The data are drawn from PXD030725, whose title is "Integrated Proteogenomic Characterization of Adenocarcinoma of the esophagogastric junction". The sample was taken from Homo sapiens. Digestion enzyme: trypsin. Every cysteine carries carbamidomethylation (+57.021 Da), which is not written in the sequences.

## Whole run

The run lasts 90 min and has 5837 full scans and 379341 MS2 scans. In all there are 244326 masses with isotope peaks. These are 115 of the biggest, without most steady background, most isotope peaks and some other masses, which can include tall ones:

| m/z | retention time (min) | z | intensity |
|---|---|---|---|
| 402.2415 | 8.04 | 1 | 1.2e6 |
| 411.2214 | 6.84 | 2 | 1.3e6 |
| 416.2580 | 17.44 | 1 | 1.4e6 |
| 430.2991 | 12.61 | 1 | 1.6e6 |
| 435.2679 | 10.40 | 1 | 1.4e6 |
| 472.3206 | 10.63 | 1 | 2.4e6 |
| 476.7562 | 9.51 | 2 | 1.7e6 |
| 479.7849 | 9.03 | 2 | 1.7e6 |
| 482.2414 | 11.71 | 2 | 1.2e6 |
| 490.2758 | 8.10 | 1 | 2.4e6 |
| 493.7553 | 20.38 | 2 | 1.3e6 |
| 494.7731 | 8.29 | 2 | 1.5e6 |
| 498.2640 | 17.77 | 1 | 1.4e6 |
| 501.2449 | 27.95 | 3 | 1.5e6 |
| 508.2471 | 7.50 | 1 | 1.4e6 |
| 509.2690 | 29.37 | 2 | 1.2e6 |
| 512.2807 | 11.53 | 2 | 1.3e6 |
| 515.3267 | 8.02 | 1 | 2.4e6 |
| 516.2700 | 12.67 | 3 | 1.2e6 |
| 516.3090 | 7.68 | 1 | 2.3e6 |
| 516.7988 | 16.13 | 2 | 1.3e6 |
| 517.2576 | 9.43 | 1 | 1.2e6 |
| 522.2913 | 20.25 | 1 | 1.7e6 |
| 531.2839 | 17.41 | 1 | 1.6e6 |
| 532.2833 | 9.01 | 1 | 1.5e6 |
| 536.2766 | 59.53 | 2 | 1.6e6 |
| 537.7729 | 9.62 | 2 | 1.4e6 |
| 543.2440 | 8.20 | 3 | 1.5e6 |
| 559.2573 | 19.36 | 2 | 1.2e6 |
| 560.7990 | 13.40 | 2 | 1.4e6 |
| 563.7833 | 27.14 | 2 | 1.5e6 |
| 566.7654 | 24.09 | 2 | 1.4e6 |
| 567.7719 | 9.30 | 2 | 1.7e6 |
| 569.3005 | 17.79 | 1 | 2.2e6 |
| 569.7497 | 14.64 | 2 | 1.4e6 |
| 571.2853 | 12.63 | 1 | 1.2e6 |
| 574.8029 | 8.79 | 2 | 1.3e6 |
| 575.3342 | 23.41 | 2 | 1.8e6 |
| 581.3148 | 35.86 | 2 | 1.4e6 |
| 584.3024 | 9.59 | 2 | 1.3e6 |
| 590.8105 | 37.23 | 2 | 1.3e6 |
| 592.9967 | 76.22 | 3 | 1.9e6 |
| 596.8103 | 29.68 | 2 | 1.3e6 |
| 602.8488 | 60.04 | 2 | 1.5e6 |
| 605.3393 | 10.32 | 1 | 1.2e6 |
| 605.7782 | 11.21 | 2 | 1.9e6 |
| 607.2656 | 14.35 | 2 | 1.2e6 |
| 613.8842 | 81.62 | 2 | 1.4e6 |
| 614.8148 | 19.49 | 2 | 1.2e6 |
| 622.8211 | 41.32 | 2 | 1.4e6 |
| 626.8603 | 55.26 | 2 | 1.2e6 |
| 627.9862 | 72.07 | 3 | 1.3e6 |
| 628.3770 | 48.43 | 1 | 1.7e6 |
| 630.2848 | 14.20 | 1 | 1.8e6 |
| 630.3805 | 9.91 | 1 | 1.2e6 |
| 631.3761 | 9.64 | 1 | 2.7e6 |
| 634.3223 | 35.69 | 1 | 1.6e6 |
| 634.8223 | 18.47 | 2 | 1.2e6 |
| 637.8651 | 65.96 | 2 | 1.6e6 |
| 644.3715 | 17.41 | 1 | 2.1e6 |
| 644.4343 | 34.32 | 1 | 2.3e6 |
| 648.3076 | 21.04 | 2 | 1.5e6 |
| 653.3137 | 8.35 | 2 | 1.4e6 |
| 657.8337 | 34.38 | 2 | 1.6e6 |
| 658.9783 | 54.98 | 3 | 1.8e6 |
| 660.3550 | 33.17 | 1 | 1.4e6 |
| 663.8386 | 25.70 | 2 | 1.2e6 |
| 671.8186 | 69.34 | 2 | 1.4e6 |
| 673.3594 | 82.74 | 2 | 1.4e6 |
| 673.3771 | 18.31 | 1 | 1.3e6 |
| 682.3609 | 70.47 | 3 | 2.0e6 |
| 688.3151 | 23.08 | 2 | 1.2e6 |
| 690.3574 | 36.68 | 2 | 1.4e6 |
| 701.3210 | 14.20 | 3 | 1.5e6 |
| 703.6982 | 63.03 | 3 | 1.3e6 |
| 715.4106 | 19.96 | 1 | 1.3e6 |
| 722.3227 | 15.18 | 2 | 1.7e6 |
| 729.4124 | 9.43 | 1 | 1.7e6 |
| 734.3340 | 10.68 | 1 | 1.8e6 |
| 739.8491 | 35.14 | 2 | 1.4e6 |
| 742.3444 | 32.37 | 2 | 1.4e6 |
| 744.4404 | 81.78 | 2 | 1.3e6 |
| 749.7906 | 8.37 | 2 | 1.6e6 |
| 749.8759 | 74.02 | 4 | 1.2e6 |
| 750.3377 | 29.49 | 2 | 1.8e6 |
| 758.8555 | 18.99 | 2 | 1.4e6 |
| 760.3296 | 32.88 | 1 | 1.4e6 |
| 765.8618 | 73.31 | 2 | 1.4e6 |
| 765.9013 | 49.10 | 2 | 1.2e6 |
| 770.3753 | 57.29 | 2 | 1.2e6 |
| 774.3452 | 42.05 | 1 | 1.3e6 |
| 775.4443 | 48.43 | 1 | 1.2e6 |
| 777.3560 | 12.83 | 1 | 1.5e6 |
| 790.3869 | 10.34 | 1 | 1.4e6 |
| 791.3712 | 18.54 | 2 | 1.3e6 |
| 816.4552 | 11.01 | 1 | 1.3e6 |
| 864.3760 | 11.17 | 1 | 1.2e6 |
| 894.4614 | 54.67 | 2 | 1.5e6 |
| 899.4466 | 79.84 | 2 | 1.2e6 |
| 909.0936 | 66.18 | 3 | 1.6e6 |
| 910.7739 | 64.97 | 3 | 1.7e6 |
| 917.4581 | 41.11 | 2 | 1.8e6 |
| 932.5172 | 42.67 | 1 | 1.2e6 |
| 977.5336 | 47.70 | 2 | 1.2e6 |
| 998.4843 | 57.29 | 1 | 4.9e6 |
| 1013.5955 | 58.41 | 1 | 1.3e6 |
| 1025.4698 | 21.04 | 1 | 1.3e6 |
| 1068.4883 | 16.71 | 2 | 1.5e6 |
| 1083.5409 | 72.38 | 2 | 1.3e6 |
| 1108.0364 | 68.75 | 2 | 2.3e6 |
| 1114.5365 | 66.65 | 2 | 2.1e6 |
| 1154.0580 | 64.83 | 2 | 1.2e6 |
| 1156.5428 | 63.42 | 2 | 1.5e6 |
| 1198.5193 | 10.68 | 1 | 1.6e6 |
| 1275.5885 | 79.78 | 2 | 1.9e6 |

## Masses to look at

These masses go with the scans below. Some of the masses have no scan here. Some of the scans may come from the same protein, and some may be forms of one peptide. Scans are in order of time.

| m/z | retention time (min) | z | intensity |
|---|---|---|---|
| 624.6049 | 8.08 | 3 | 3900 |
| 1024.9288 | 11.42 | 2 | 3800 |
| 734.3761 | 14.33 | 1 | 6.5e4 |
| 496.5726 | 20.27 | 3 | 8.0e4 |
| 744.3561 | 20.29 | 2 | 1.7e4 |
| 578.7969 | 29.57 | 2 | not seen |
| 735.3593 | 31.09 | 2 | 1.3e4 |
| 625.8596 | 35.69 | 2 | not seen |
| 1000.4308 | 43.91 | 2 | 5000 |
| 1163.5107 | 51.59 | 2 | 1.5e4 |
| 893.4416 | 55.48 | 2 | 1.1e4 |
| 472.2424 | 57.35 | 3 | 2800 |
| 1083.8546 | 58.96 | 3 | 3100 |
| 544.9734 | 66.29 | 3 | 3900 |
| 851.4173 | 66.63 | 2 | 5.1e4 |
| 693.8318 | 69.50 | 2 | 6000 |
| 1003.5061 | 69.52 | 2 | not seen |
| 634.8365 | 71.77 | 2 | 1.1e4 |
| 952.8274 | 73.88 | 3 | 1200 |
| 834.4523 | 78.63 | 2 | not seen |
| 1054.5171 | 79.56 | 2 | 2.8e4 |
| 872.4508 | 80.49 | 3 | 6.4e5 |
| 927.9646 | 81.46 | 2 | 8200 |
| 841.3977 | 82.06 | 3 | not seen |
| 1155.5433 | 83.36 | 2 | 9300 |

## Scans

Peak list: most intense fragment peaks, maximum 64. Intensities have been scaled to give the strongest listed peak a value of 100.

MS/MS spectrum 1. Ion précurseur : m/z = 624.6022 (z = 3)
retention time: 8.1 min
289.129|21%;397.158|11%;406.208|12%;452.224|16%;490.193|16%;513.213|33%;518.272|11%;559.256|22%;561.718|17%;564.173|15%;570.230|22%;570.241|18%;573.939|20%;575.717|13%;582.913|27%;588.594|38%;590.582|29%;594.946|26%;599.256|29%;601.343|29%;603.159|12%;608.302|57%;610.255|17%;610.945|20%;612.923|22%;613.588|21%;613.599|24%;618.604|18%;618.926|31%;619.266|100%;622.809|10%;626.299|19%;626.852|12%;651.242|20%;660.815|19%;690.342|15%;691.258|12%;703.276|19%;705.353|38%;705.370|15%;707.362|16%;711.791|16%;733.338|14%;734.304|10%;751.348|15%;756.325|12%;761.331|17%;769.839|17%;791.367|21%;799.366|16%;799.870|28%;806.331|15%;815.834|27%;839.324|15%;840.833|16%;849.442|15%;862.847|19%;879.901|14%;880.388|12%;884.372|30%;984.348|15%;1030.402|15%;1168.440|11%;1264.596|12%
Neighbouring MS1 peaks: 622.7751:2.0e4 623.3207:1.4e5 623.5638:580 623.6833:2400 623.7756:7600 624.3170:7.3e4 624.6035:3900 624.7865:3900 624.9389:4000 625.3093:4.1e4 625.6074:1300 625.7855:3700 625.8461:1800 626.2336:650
Explained peaks: 406.21: y3 +VCK, 608.30: y5 +TT, 705.35: y6 +P, 660.82: y11++, 799.37: y13++ +NY, 1030.40: b8, 289.13: y2-H2O, 733.34: y12-H2O++, 575.72: b9-NH3++, 618.60: precursor-H2O+++, 618.93: precursor-NH3+++, 799.87: y13++ iso1
Candidate: NCNYHHGFHPTTVCK, probability 0.90

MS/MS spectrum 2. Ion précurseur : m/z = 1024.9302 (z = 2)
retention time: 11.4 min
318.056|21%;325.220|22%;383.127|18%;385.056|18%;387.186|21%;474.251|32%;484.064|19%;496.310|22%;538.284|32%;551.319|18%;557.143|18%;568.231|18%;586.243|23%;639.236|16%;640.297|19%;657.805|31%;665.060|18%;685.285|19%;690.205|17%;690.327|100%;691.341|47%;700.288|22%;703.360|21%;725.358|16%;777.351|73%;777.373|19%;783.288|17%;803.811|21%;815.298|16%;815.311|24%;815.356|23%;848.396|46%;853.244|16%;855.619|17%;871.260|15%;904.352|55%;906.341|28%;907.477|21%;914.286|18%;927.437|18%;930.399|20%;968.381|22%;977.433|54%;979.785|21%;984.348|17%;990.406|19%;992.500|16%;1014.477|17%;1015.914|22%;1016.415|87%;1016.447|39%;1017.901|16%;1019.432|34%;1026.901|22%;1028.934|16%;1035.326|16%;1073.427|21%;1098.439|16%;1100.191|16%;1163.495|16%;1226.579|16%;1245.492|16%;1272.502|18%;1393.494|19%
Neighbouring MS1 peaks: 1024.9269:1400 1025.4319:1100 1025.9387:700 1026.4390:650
Explained peaks: 474.25: y4, 690.33: y6 +SE, 777.35: y7 +S, 848.40: y8 +A, 977.43: y9 +E, 904.35: y18++, 968.38: y19++ +Q, 586.24: b6, 700.29: b7 +N, 815.31: b8 +D, 1272.50: b13, 568.23: b6-H2O, 984.35: b10-NH3, 1015.91: precursor-H2O++, 1016.42: precursor-NH3++
Candidate: LQDGGDNDDAAEASSEPTEK, probability 0.99

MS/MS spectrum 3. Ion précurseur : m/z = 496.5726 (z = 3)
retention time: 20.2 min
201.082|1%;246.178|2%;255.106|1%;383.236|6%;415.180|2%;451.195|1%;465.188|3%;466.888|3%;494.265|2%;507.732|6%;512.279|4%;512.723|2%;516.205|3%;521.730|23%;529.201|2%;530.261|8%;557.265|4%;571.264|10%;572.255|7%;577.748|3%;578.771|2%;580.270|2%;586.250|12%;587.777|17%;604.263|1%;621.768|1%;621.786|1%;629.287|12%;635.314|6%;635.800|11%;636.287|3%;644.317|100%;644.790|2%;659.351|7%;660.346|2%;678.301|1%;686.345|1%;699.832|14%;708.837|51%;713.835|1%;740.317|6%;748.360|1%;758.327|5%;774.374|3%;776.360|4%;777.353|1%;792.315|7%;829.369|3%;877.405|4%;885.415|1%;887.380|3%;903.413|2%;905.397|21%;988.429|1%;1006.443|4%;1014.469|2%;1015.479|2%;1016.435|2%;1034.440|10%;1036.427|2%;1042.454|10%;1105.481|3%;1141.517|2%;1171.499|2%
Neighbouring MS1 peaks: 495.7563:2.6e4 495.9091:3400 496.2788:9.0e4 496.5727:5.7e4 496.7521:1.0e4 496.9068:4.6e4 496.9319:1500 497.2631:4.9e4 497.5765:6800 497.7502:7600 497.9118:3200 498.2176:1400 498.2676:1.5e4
Explained peaks: 246.18: y2 +VK, 383.24: y3 +H, 512.28: y4 +E, 659.35: y5 +F, 774.37: y6 +D, 903.41: y7 +E, 530.26: y8++ +R, 587.78: y9++ +D, 644.32: y10++ +L, 708.84: y11++ +E, 201.08: b2 +AE, 829.37: b7, 415.18: b7++, 1105.48: b9 +FE, 621.77: b10++ +H, 494.27: y4-H2O, 885.42: y7-H2O, 578.77: y9-H2O++, 635.31: y10-H2O++, 635.80: y10-NH3++, 699.83: y11-H2O++, 516.21: internal DRED, 529.20: internal DFEH
Candidate: AELDREDFEHVK, probability 0.99

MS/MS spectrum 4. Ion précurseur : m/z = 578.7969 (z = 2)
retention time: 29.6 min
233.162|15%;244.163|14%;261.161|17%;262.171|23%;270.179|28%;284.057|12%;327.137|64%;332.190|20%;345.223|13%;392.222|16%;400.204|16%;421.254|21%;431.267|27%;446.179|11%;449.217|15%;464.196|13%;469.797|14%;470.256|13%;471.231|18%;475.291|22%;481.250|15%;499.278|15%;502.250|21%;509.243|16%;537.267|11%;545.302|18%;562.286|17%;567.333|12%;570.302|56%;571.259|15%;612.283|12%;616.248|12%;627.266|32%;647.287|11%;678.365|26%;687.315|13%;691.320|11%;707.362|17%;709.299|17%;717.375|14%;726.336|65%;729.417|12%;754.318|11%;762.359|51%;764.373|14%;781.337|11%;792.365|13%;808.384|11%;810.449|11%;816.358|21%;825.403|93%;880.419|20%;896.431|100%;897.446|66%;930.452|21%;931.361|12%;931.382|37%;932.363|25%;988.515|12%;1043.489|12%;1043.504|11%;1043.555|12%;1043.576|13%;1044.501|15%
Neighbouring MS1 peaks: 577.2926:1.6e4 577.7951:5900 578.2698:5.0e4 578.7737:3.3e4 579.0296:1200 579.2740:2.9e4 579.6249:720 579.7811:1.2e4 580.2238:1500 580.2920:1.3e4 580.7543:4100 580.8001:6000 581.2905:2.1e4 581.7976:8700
Explained peaks: 327.14: y3 +HGN, 464.20: y4 +H, 627.27: y5 +Y, 726.34: y6 +V, 825.40: y7 +V, 896.43: y8 +A, 1043.50: y9 +F, 261.16: b2 +LF, 431.27: b4 +AV, 709.30: y6-NH3, 808.38: y7-NH3, 233.16: a2
Candidate: LFAVVYHHGN, probability 0.99

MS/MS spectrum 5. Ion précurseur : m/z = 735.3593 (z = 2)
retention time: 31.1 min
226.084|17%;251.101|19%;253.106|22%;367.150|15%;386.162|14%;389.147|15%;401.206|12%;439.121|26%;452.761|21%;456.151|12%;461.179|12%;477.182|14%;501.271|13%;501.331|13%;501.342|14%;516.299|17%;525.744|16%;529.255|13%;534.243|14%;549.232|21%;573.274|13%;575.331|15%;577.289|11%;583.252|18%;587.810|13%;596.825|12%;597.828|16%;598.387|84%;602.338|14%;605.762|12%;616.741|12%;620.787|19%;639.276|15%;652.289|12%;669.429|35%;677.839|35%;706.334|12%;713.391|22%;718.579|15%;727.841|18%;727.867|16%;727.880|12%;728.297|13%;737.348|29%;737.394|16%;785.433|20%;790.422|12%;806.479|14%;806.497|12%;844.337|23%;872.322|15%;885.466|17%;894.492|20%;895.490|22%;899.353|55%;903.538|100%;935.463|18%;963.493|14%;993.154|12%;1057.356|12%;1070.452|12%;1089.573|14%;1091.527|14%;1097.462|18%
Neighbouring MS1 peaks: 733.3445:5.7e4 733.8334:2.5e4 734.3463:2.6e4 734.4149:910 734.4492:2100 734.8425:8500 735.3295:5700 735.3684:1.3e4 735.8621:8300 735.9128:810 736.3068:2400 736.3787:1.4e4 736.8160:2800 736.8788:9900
Explained peaks: 501.34: y5, 598.39: y6 +P, 669.43: y7 +A, 806.50: y8 +H, 903.54: y9 +P, 516.30: y10++ +Q, 677.84: y12++ +YC, 439.12: b3 +DYC, 872.32: b7, 1097.46: b10 +PGA, 549.23: b10++, 605.76: b11++ +L, 587.81: y11-NH3++, 251.10: a2, 844.34: a7
Candidate: DYCQPHAPGALLK, probability 0.99

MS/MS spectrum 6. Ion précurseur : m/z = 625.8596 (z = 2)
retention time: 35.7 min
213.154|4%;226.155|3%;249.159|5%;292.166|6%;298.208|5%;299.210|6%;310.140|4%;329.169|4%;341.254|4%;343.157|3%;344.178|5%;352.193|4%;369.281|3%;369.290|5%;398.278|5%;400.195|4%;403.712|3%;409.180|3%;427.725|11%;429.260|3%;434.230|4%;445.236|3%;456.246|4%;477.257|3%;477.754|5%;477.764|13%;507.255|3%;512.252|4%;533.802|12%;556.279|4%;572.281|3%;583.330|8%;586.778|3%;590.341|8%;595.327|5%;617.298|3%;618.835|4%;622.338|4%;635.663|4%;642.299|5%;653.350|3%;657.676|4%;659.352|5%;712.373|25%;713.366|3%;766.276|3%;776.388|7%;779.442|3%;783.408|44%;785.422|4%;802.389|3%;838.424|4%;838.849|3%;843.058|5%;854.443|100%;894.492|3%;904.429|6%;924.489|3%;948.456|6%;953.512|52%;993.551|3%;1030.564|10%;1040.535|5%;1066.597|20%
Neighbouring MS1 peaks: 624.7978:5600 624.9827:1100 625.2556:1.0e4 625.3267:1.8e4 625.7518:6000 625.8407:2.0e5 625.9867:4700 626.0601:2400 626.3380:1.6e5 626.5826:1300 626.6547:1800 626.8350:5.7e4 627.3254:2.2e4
Explained peaks: 583.33: y5, 712.37: y6 +E, 783.41: y7 +A, 854.44: y8 +A, 427.73: y8++, 953.51: y9 +V, 477.26: y9++, 1066.60: y10 +L, 533.80: y10++, 590.34: y11++ +L, 298.21: b3 +ALL, 409.18: internal AAEH
Candidate: ALLVAAEHLSAR, probability 0.99

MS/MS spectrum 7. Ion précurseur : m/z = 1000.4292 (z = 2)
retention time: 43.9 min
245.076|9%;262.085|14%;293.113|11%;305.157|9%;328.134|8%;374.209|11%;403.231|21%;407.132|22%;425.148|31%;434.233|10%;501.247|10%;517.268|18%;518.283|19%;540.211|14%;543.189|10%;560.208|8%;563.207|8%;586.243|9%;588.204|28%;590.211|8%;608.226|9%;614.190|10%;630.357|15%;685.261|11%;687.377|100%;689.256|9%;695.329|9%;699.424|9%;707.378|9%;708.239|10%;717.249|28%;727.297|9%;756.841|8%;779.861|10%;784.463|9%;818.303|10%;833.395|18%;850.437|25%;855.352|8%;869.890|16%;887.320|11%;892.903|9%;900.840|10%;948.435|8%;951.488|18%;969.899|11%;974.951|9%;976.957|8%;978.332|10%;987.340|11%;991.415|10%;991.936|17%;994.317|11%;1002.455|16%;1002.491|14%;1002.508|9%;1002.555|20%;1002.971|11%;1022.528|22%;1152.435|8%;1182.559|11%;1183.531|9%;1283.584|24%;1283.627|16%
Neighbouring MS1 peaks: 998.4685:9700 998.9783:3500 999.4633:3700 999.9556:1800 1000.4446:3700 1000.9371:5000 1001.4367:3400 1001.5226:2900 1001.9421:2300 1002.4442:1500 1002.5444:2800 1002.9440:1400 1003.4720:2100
Explained peaks: 403.23: y3 +VER, 517.27: y4 +N, 630.36: y5 +L, 687.38: y6 +G, 850.44: y7 +Y, 951.49: y8 +T, 1022.53: y9 +A, 1182.56: y10 +C, 1283.58: y11 +T, 869.89: y14++ +YYE, 262.09: b2 +CT, 425.15: b3 +Y, 588.20: b4 +Y, 717.25: b5 +E, 818.30: b6 +T, 978.33: b7 +C, 407.13: b3-H2O, 689.26: a5, 991.42: precursor-H2O++, 293.11: internal YE
Candidate: CTYYETCATYGLNVER, probability 0.99

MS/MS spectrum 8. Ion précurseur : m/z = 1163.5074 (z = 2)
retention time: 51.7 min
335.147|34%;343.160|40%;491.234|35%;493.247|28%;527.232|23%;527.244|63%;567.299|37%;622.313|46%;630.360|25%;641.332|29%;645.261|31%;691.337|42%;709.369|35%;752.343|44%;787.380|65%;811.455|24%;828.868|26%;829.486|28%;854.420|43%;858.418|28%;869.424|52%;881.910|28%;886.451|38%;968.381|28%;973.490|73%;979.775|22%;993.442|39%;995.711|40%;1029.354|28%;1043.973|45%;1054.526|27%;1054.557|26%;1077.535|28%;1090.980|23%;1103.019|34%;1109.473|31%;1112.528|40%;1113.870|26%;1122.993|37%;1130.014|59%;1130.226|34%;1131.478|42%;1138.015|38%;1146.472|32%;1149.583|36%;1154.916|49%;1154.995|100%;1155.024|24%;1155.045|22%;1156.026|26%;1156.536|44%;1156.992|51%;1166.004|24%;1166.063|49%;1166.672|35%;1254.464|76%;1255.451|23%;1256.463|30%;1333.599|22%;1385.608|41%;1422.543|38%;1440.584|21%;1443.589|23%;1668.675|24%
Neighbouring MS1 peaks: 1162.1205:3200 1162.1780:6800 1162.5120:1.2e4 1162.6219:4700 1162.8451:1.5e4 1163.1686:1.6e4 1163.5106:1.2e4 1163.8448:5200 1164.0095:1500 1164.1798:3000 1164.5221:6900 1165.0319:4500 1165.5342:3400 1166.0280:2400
Explained peaks: 335.15: y2 +CR, 491.23: y4 +GV, 1254.46: y11, 1440.58: y13 +SV, 1668.68: y15 +EV, 343.16: b3 +DQV, 787.38: b7, 886.45: b8 +V, 973.49: b9 +S, 1422.54: y13-H2O, 527.24: b5-H2O, 869.42: b8-NH3, 1054.56: b10-H2O, 1155.00: precursor-NH3++
Candidate: DQVTTLEVSVCDCEGAAGVCR, probability 0.90

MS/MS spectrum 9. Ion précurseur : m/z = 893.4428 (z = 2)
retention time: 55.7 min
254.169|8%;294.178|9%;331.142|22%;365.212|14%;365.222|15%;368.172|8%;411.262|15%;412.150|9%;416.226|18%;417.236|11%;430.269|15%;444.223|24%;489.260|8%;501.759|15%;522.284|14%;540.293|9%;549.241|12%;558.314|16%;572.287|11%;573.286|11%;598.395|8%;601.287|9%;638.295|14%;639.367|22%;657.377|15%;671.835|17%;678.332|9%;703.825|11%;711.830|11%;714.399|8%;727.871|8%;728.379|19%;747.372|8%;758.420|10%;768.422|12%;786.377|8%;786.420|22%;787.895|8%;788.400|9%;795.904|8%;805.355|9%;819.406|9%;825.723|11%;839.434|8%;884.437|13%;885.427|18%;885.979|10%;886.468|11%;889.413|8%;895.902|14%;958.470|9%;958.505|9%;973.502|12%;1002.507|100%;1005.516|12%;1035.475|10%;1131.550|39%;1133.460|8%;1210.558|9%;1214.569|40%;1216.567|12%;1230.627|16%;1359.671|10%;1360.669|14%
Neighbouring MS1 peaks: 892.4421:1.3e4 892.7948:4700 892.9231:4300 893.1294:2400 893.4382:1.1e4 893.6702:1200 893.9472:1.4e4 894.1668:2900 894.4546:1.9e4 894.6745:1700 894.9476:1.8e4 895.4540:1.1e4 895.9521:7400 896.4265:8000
Explained peaks: 294.18: y2 +FK, 365.22: y3 +A, 1214.57: y10, 671.84: y11++ +K, 728.38: y12++ +I, 331.14: b3 +CGL, 444.22: b4 +I, 884.44: precursor-H2O++
Candidate: CGLIKPCPANYFAFK, probability 0.90

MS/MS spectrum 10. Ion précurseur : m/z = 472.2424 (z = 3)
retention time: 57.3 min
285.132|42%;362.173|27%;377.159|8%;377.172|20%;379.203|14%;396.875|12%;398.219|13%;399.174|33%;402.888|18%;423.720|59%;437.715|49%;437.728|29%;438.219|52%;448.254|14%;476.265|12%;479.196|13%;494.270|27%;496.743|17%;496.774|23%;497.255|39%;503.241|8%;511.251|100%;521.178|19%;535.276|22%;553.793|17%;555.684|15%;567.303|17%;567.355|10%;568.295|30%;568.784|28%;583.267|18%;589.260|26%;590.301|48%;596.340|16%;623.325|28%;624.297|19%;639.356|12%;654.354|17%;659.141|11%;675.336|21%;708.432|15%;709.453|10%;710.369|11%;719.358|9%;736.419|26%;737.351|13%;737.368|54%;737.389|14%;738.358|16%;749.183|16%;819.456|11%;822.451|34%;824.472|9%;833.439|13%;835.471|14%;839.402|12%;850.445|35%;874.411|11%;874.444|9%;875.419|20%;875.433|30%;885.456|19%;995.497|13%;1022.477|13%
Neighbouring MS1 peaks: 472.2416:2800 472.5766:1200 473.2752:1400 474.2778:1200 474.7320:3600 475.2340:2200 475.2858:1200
Explained peaks: 285.13: b2 +FH, 399.17: b3 +N, 624.30: b5 +PQ, 737.37: b6 +I, 874.41: b7 +H, 437.72: b7++, 511.25: b8++ +F, 479.20: b4-NH3, 719.36: b6-H2O, 398.22: internal IHF, 623.33: internal PQIHF, 438.22: b7++ iso1
Candidate: FHNPQIHFLVY, probability 0.98

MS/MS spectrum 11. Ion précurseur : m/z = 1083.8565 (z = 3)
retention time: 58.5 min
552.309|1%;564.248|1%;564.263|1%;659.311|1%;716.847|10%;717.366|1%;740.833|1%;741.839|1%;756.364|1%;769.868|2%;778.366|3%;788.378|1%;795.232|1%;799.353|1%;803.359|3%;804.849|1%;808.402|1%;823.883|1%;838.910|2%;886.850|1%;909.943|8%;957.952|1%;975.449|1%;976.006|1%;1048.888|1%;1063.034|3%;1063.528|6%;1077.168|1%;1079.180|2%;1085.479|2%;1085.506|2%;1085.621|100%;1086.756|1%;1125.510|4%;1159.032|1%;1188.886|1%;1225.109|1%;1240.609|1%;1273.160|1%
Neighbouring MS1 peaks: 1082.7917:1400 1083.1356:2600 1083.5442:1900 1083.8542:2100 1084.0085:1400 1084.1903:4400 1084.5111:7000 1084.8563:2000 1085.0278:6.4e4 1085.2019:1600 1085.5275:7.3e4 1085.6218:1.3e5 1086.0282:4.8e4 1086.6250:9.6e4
Explained peaks: 1125.51: y11, 716.85: y14++ +PPL, 838.91: y16++ +PF, 957.95: b19++, 1063.03: b21++ +PL, 659.31: y13-H2O++, 778.37: b16-H2O++, 1063.53: b21++ iso1
Candidate: VGGVSPEEHPAPEVSTPFPPLPPEPEGGGEEK, probability 0.60

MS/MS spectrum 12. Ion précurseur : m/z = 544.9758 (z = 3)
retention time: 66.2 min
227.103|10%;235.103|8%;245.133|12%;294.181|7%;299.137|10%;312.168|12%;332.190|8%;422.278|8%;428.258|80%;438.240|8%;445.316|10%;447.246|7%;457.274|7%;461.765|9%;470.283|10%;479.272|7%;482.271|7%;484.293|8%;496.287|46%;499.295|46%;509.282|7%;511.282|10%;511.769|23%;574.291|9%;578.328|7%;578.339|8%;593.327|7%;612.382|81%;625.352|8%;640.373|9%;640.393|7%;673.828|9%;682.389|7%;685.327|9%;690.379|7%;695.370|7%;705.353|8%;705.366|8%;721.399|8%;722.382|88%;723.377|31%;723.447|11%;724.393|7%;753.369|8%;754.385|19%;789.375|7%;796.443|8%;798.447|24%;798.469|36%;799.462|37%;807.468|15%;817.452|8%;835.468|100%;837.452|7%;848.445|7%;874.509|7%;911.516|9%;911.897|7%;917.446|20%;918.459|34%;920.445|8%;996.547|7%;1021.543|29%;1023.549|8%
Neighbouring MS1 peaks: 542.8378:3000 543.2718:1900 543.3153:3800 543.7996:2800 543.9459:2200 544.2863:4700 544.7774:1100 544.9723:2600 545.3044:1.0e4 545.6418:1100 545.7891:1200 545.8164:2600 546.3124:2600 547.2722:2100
Explained peaks: 428.26: y4, 499.30: y5 +A, 612.38: y6 +L, 798.47: y7 +W, 496.29: b4, 722.38: b6 +PE, 835.47: b7 +L, 1021.54: b8 +W, 511.28: b8++, 312.17: y3-NH3, 482.27: y5-NH3, 1023.55: y9-NH3, 705.35: b6-NH3, 817.45: b7-H2O, 721.40: b13-NH3++, 807.47: a7, 227.10: internal PE, 484.29: internal LWLA
Candidate: RIPEPELWLAVGPR, probability 0.90

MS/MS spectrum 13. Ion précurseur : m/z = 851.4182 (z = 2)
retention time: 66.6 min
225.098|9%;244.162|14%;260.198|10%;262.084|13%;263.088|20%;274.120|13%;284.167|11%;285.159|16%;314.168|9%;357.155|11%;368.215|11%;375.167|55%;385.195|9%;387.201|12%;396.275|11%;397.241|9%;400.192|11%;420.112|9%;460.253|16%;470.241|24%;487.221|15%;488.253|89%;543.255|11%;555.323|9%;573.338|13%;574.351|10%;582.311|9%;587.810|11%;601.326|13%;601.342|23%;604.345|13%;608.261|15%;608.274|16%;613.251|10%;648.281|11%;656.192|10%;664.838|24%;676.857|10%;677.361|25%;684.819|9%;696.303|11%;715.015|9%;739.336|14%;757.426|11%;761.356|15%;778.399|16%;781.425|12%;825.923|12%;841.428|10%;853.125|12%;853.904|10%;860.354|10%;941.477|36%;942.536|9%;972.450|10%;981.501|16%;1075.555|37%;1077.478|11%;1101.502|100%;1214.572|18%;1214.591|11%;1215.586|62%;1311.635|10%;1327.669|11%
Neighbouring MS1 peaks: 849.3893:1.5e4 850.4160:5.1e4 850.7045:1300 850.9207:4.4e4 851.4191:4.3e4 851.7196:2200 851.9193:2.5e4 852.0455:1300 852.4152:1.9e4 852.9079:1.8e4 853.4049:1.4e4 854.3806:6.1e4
Explained peaks: 244.16: y2 +PK, 677.36: y6, 778.40: y7 +T, 941.48: y8 +Y, 1101.50: y9 +C, 1214.59: y10 +I, 1327.67: y11 +L, 262.08: b2 +TC, 375.17: b3 +L, 488.25: b4 +L, 601.34: b5 +I, 761.36: b6 +C, 357.16: b3-H2O, 470.24: b4-H2O, 573.34: a5
Candidate: TCLLICYTTNAFPK, probability 0.99

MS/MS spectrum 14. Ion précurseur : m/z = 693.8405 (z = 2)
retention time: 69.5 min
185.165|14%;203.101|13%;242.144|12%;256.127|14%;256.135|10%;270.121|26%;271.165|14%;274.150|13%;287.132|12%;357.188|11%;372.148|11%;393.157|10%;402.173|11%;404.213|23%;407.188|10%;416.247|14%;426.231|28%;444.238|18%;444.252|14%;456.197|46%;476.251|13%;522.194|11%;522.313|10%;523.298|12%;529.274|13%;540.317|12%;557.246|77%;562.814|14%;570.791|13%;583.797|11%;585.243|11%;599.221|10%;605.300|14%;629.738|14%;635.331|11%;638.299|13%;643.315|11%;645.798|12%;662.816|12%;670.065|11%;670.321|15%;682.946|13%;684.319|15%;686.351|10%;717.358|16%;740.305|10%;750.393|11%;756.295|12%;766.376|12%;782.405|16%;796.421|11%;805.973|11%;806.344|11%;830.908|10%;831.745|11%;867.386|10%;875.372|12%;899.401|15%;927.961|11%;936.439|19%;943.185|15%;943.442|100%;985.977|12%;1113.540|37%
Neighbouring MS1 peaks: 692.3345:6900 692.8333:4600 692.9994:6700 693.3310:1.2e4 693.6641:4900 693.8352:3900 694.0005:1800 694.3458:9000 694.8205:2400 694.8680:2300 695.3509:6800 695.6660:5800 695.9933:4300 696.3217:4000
Explained peaks: 270.12: y3 +GGH, 456.20: y4 +W, 557.25: y5 +T, 670.32: y6 +L, 943.44: y8 +CL, 1113.54: y10 +GL, 643.32: y12++ +TA, 203.10: b2 +TT, 444.25: b5 +AGL, 717.36: b7 +CL, 583.80: y11-H2O++, 256.13: b3-H2O, 426.23: b5-H2O, 416.25: a5, 402.17: internal TWGG
Candidate: TTAGLCLLTWGGH, probability 0.99

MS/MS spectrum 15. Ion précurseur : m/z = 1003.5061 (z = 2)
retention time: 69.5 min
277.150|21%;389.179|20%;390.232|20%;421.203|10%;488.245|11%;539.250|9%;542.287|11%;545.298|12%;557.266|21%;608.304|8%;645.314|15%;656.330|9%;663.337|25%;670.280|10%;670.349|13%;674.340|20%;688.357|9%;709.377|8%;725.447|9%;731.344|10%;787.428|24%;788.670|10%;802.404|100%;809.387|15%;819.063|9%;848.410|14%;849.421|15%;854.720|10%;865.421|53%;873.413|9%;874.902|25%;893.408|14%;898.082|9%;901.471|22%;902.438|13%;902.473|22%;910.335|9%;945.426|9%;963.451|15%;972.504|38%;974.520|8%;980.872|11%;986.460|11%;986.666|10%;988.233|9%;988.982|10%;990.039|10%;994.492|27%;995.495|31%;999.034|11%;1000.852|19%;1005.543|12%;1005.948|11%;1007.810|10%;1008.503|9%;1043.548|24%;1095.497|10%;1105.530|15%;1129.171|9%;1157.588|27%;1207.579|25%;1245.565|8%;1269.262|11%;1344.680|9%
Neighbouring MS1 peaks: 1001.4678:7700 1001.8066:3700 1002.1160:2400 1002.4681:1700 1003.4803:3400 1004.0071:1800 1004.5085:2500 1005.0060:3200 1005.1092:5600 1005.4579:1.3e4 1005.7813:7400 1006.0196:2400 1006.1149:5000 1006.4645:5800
Explained peaks: 545.30: y4, 674.34: y5 +E, 787.43: y6 +L, 901.47: y7 +N, 972.50: y8 +A, 1043.55: y9 +A, 1157.59: y10 +N, 865.42: y15++, 277.15: b2 +LY, 390.23: b3 +L, 663.34: b6 +GSE, 849.42: b7 +W, 963.45: b8 +N, 1105.53: b10 +AA, 656.33: y5-H2O, 645.31: b6-H2O, 994.49: precursor-H2O++, 421.20: internal YLGS, 902.47: y7 iso1
Candidate: LYLGSEWNAANLEELQR, probability 0.99

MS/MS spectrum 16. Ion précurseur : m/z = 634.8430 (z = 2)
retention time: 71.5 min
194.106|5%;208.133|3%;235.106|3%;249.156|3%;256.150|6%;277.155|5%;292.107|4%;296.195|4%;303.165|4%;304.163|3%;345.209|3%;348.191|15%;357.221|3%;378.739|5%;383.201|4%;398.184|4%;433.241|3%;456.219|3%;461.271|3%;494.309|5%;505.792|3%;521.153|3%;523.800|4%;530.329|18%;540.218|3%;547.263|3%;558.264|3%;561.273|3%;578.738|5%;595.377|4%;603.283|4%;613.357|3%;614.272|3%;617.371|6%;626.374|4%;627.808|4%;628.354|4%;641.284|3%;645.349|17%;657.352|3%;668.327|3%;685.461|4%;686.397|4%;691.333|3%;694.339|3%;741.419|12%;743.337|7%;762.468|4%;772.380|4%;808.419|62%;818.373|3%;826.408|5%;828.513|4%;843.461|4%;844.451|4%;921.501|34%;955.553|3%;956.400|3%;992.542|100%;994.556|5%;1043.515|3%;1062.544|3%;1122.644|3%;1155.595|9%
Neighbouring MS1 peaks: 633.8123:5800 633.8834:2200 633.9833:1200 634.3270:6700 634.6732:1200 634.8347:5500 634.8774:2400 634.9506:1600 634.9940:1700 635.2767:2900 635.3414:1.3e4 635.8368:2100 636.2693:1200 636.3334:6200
Explained peaks: 304.16: y2 +ER, 530.33: y4 +LI, 645.35: y5 +D, 808.42: y6 +Y, 921.50: y7 +I, 992.54: y8 +A, 1155.60: y9 +Y, 277.16: b2 +IY, 348.19: b3 +A, 461.27: b4 +I, 249.16: a2, 235.11: internal YA
Candidate: IYAIYDLIER, probability 0.99

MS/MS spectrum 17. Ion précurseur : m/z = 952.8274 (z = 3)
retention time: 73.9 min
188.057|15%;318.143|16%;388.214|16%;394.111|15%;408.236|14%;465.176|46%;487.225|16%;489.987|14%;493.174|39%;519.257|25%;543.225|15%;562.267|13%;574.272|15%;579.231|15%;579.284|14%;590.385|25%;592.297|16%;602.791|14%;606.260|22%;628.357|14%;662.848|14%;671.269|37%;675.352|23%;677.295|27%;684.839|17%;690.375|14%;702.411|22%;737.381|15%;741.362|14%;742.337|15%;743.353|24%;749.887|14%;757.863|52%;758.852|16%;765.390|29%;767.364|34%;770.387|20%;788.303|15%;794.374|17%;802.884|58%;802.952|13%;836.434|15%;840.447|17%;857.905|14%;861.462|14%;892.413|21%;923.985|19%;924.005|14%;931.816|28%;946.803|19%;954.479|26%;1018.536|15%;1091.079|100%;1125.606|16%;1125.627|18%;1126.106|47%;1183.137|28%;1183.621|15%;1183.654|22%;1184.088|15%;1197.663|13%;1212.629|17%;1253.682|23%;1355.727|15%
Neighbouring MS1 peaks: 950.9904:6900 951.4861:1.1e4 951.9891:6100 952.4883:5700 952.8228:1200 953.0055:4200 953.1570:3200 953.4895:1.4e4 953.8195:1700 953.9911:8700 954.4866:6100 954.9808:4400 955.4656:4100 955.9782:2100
Explained peaks: 1125.63: y11, 1253.68: y13 +GA, 923.99: y19++, 1126.11: y23++, 394.11: b3 +MM[+15.9949]D, 493.17: b4 +V, 606.26: b5 +L, 677.30: b6 +A, 574.27: b10++, 602.79: b11++ +G, 757.86: b14-H2O++, 857.91: b17-NH3++, 946.80: precursor-H2O+++
Candidate: MM[+15.9949]DVLAPHVHGQSLAGAGGGGFLYLLTK, probability 0.50; M[+15.9949]MDVLAPHVHGQSLAGAGGGGFLYLLTK, probability 0.40

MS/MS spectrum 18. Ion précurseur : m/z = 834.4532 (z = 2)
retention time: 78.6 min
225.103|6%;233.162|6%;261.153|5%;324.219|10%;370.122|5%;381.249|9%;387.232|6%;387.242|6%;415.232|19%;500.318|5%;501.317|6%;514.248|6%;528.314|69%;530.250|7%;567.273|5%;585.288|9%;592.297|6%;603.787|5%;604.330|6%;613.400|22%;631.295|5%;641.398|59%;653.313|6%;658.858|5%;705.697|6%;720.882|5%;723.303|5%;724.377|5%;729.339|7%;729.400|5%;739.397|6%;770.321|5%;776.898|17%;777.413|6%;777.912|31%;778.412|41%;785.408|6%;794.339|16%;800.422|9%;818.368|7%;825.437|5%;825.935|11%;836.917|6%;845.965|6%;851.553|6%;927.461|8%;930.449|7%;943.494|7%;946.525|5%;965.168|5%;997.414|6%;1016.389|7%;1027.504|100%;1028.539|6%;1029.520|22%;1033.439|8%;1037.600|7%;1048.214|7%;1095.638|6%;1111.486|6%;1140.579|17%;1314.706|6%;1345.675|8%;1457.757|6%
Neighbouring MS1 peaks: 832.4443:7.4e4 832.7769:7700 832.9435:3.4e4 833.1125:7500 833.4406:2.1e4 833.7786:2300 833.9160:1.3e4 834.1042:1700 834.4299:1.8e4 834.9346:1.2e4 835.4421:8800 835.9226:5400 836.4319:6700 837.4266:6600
Explained peaks: 530.25: y5, 631.30: y6 +T, 930.45: y9 +LGE, 1027.50: y10 +P, 514.25: y10++, 1140.58: y11 +I, 1457.76: y14 +IGF, 777.91: y15++ +P, 381.25: b4, 528.31: b5 +F, 641.40: b6 +I, 851.55: b8 +PL, 1037.60: b10 +GE, 500.32: a5, 613.40: a6, 825.44: precursor-H2O++, 825.94: precursor-NH3++, 415.23: internal PIGF, 585.29: internal PLGETS, 778.41: y15++ iso1
Candidate: IPIGFIPLGETSSLSH, probability 0.99

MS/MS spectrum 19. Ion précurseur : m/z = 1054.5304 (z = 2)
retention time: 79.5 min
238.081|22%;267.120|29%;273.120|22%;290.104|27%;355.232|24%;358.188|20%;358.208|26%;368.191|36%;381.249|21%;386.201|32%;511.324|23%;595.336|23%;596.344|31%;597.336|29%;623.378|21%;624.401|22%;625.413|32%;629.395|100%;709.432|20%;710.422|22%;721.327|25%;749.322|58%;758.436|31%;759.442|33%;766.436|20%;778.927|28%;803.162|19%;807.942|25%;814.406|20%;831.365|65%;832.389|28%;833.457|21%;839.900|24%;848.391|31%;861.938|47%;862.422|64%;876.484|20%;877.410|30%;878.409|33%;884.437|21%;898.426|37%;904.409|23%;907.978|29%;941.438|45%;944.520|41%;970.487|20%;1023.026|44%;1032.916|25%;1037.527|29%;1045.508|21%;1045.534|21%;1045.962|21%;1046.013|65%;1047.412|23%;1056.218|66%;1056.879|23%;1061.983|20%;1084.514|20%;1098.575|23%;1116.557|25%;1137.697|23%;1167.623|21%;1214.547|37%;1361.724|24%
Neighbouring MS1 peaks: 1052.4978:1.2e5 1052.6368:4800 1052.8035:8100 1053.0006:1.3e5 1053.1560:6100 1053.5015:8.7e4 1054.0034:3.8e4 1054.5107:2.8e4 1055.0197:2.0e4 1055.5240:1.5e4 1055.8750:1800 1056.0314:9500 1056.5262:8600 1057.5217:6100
Explained peaks: 941.44: y7, 1214.55: y9 +CL, 861.94: y14++, 273.12: b3 +QGS, 386.20: b4 +L, 596.34: b6 +PL, 709.43: b7 +L, 766.44: b8 +G, 1167.62: b11 +QCL, 368.19: b4-H2O, 876.48: b9-H2O, 1037.53: b10-NH3, 358.21: a4, 1045.53: precursor-H2O++, 1046.01: precursor-NH3++, 381.25: internal PLLG
Candidate: QGSLPLLGQCLTSYWEQK, probability 0.90

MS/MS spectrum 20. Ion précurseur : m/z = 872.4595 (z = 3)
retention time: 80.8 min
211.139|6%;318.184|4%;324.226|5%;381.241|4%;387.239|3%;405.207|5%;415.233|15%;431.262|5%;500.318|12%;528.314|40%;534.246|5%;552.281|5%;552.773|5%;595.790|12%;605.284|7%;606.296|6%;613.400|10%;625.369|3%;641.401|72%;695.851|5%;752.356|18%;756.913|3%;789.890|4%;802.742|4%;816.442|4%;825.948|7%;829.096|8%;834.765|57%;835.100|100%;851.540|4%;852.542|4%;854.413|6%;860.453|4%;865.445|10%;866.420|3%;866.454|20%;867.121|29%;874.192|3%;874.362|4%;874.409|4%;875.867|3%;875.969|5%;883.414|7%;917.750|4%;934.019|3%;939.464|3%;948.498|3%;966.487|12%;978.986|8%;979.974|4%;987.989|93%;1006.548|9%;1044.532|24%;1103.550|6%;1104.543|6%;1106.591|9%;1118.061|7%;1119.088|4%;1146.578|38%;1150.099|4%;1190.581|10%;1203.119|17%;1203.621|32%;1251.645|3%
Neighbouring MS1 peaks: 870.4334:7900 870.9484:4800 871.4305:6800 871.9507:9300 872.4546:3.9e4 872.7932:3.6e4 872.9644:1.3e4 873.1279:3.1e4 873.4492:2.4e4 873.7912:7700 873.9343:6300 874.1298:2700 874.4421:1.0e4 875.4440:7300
Against scan 18, the neutral mass is about 947.46 Da heavier. Shared peaks include scan 18's b5, b6 and b8. Shifted by that mass, divided by the ion's charge: that scan's y10++ to 987.99 (y19++ here), y15++ to 1251.65 (y24++ here).
Explained peaks: 405.21: y4, 534.25: y5 +E, 605.28: y6 +A, 752.36: y7 +F, 865.45: y8 +L, 966.49: y9 +T, 1103.55: y10 +H, 552.28: y10++, 1190.58: y11 +S, 595.79: y11++, 695.85: y13++ +SL, 789.89: y15++ +TS, 854.41: y16++ +E, 939.46: y18++ +LG, 987.99: y19++ +P, 1044.53: y20++ +I, 1118.06: y21++ +F, 1146.58: y22++ +G, 1203.12: y23++ +I, 1251.65: y24++ +P, 834.77: y24+++, 324.23: b3 +IPI, 528.31: b5 +GF, 641.40: b6 +I, 851.54: b8 +PL, 875.97: b17++, 874.41: y17-NH3++, 978.99: y19-H2O++, 816.44: b16-H2O++, 866.45: precursor-H2O+++, 415.23: internal PIGF, 431.26: internal IGFI, 625.37: internal PIGFIP, 835.10: y24+++ iso1, 852.54: b8 iso1, 1104.54: y10 iso1, 1203.62: y23++ iso1
Candidate: IPIGFIPLGETSSLSHTLFAESGNK, probability 0.99

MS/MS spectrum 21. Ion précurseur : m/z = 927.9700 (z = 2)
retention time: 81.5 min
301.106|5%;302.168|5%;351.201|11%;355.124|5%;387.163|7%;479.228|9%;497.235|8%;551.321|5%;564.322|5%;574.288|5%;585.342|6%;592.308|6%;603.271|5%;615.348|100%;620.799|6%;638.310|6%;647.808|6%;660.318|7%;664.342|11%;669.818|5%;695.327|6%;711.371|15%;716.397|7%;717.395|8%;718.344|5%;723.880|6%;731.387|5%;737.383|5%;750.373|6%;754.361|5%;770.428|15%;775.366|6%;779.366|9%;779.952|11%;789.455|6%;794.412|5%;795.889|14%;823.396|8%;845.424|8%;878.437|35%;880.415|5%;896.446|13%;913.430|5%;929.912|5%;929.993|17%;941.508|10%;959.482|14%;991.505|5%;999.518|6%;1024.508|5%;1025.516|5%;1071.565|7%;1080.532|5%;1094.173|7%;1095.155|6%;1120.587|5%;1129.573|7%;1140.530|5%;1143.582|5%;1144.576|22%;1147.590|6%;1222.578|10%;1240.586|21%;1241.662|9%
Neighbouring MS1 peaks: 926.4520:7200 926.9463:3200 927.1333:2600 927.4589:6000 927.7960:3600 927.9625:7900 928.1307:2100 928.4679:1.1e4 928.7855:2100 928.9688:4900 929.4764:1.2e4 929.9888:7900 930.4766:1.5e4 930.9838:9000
Explained peaks: 615.35: y6, 716.40: y7 +T, 959.48: y10 +GAD, 497.24: b4, 711.37: b6 +IT, 896.45: b8 +GQ, 1024.51: b10 +GA, 1240.59: b12 +DT, 479.23: b4-H2O, 592.31: b5-H2O, 750.37: b7-H2O, 878.44: b8-H2O, 1222.58: b12-H2O, 302.17: internal SIT, 351.20: internal PPVG, 1025.52: b10 iso1
Candidate: VFYSITGQGADTPPVGVF, probability 0.90

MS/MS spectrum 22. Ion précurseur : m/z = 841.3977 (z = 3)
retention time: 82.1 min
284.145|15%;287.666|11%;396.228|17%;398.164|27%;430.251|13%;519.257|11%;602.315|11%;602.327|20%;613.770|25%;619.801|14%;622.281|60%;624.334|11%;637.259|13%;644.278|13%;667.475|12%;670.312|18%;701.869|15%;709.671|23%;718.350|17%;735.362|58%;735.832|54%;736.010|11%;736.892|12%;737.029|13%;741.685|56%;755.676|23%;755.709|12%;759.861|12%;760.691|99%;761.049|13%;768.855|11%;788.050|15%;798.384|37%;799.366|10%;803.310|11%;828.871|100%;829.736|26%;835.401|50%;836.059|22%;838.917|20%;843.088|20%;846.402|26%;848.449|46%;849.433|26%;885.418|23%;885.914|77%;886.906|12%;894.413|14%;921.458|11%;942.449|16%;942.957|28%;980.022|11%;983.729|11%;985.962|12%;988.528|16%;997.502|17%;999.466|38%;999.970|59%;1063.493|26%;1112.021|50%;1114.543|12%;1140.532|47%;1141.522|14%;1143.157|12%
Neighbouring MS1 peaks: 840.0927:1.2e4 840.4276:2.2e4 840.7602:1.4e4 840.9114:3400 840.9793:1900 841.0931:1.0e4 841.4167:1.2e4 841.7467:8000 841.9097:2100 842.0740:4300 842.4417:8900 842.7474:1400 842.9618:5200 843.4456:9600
Explained peaks: 602.33: y6, 613.77: y11++, 670.31: y12++ +L, 735.83: y13++ +M, 828.87: y14++ +W, 885.42: y15++ +L, 999.47: y17++ +DL, 1063.49: y18++ +Q, 1112.02: y19++ +P, 741.69: y19+++, 1140.53: y20++ +G, 760.69: y20+++, 798.38: y21+++ +L, 622.28: b6-H2O, 735.36: b7-H2O, 848.45: b8-H2O, 849.43: b8-NH3, 894.41: b15-H2O++, 835.40: precursor-H2O+++, 398.16: internal GPQD, 999.97: y17++ iso1
Candidate: ELGPQDLLWMLDHQEDGGEALR, probability 0.99

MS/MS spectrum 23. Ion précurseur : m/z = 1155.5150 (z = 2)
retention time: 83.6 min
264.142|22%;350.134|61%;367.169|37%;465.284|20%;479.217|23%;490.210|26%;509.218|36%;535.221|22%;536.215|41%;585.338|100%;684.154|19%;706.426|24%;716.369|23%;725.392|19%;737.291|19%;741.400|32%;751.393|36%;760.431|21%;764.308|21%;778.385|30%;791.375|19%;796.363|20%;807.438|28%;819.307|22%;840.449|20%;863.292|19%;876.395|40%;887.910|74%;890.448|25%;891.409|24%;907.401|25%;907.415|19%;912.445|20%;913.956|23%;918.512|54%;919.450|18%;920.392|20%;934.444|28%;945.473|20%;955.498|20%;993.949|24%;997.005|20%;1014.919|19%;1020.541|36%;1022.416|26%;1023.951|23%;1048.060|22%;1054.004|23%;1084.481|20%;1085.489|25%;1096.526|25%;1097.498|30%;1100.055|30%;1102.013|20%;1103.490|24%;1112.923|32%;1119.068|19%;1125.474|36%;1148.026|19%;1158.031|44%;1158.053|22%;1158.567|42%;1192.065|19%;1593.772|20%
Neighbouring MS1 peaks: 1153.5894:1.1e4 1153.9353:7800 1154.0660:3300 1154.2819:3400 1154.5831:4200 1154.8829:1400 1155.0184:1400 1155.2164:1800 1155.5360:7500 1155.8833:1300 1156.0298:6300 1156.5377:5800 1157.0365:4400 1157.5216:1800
Explained peaks: 585.34: y5, 716.37: y6 +M, 876.40: y7 +C, 887.91: y15++, 350.13: b3 +YEG, 536.22: b4 +W
Candidate: YEGWPELLEMEGCMPPKPF, probability 0.90

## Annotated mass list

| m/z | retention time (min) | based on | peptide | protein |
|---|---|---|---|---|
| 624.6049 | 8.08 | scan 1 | NCNYHHGFHPTTVCK | SMAD1 |
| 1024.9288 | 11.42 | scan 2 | LQDGGDNDDAAEASSEPTEK | SSH3 |
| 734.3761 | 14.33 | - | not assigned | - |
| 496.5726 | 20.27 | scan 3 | AELDREDFEHVK | CDH1 |
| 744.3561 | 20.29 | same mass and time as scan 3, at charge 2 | AELDREDFEHVK | CDH1 |
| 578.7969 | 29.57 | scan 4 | LFAVVYHHGN | USP10 |
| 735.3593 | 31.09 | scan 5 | DYCQPHAPGALLK | FCSK |
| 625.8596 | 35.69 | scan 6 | ALLVAAEHLSAR | FCSK |
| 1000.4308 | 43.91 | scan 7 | CTYYETCATYGLNVER | AGAP3 (or a close relative) |
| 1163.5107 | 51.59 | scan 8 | DQVTTLEVSVCDCEGAAGVCR | CDH1 |
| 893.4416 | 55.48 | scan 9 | CGLIKPCPANYFAFK | FAM3D |
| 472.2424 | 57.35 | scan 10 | FHNPQIHFLVY | CDH1 |
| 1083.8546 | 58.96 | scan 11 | VGGVSPEEHPAPEVSTPFPPLPPEPEGGGEEK (uncertain) | SSH3, if the peptide is right |
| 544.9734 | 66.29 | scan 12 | RIPEPELWLAVGPR | FCSK |
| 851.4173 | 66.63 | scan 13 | TCLLICYTTNAFPK | RHOG |
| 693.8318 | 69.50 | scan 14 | TTAGLCLLTWGGH | AGK |
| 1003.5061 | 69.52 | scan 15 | LYLGSEWNAANLEELQR | SSH3 |
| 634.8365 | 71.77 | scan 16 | IYAIYDLIER | AGAP3 |
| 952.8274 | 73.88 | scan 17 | MM[+15.9949]DVLAPHVHGQSLAGAGGGGFLYLLTK (site uncertain) | FCSK |
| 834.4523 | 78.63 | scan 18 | IPIGFIPLGETSSLSH | AGK |
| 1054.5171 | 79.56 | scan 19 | QGSLPLLGQCLTSYWEQK | FCSK |
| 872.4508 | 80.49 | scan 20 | IPIGFIPLGETSSLSHTLFAESGNK | AGK |
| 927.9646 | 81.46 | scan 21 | VFYSITGQGADTPPVGVF | CDH1 |
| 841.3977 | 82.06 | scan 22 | ELGPQDLLWMLDHQEDGGEALR | FCSK |
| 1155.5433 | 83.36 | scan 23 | YEGWPELLEMEGCMPPKPF | FAM3D |

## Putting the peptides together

- Scans 2 and 15: 2 peptides of Protein phosphatase Slingshot homolog 3 (SSH3, Q8TE77). These scans cover residues 48-67 and 336-352 of its 659 residues. Scan 11 may belong here too.
- Scans 3, 8, 10 and 21: 4 peptides of Cadherin-1 (CDH1, P12830). These scans cover residues 91-101, 188-205, 546-557 and 676-696 of its 882 residues.
- Scans 5, 6, 12, 17, 19 and 22: 6 peptides of L-fucose kinase (FCSK, Q8N0W3). These scans cover residues 63-74, 499-520, 754-767, 785-797, 976-993 and 1008-1035 of its 1084 residues.
- Scans 7 and 16: 2 peptides of Arf-GAP with GTPase, ANK repeat and PH domain-containing protein 3 (AGAP3, Q96P47). These scans cover residues 47-56 and 225-240 of its 875 residues. 1 of the peptides could also come from a close relative.
- Scans 9 and 23: 2 peptides of Protein FAM3D (FAM3D, Q96BQ1). These scans cover residues 55-69 and 206-224 of its 224 residues.
- Scans 14, 18 and 20: 3 peptides of Acylglycerol kinase, mitochondrial (AGK, Q53H12). These scans cover residues 15-27 and 147-171 of its 422 residues.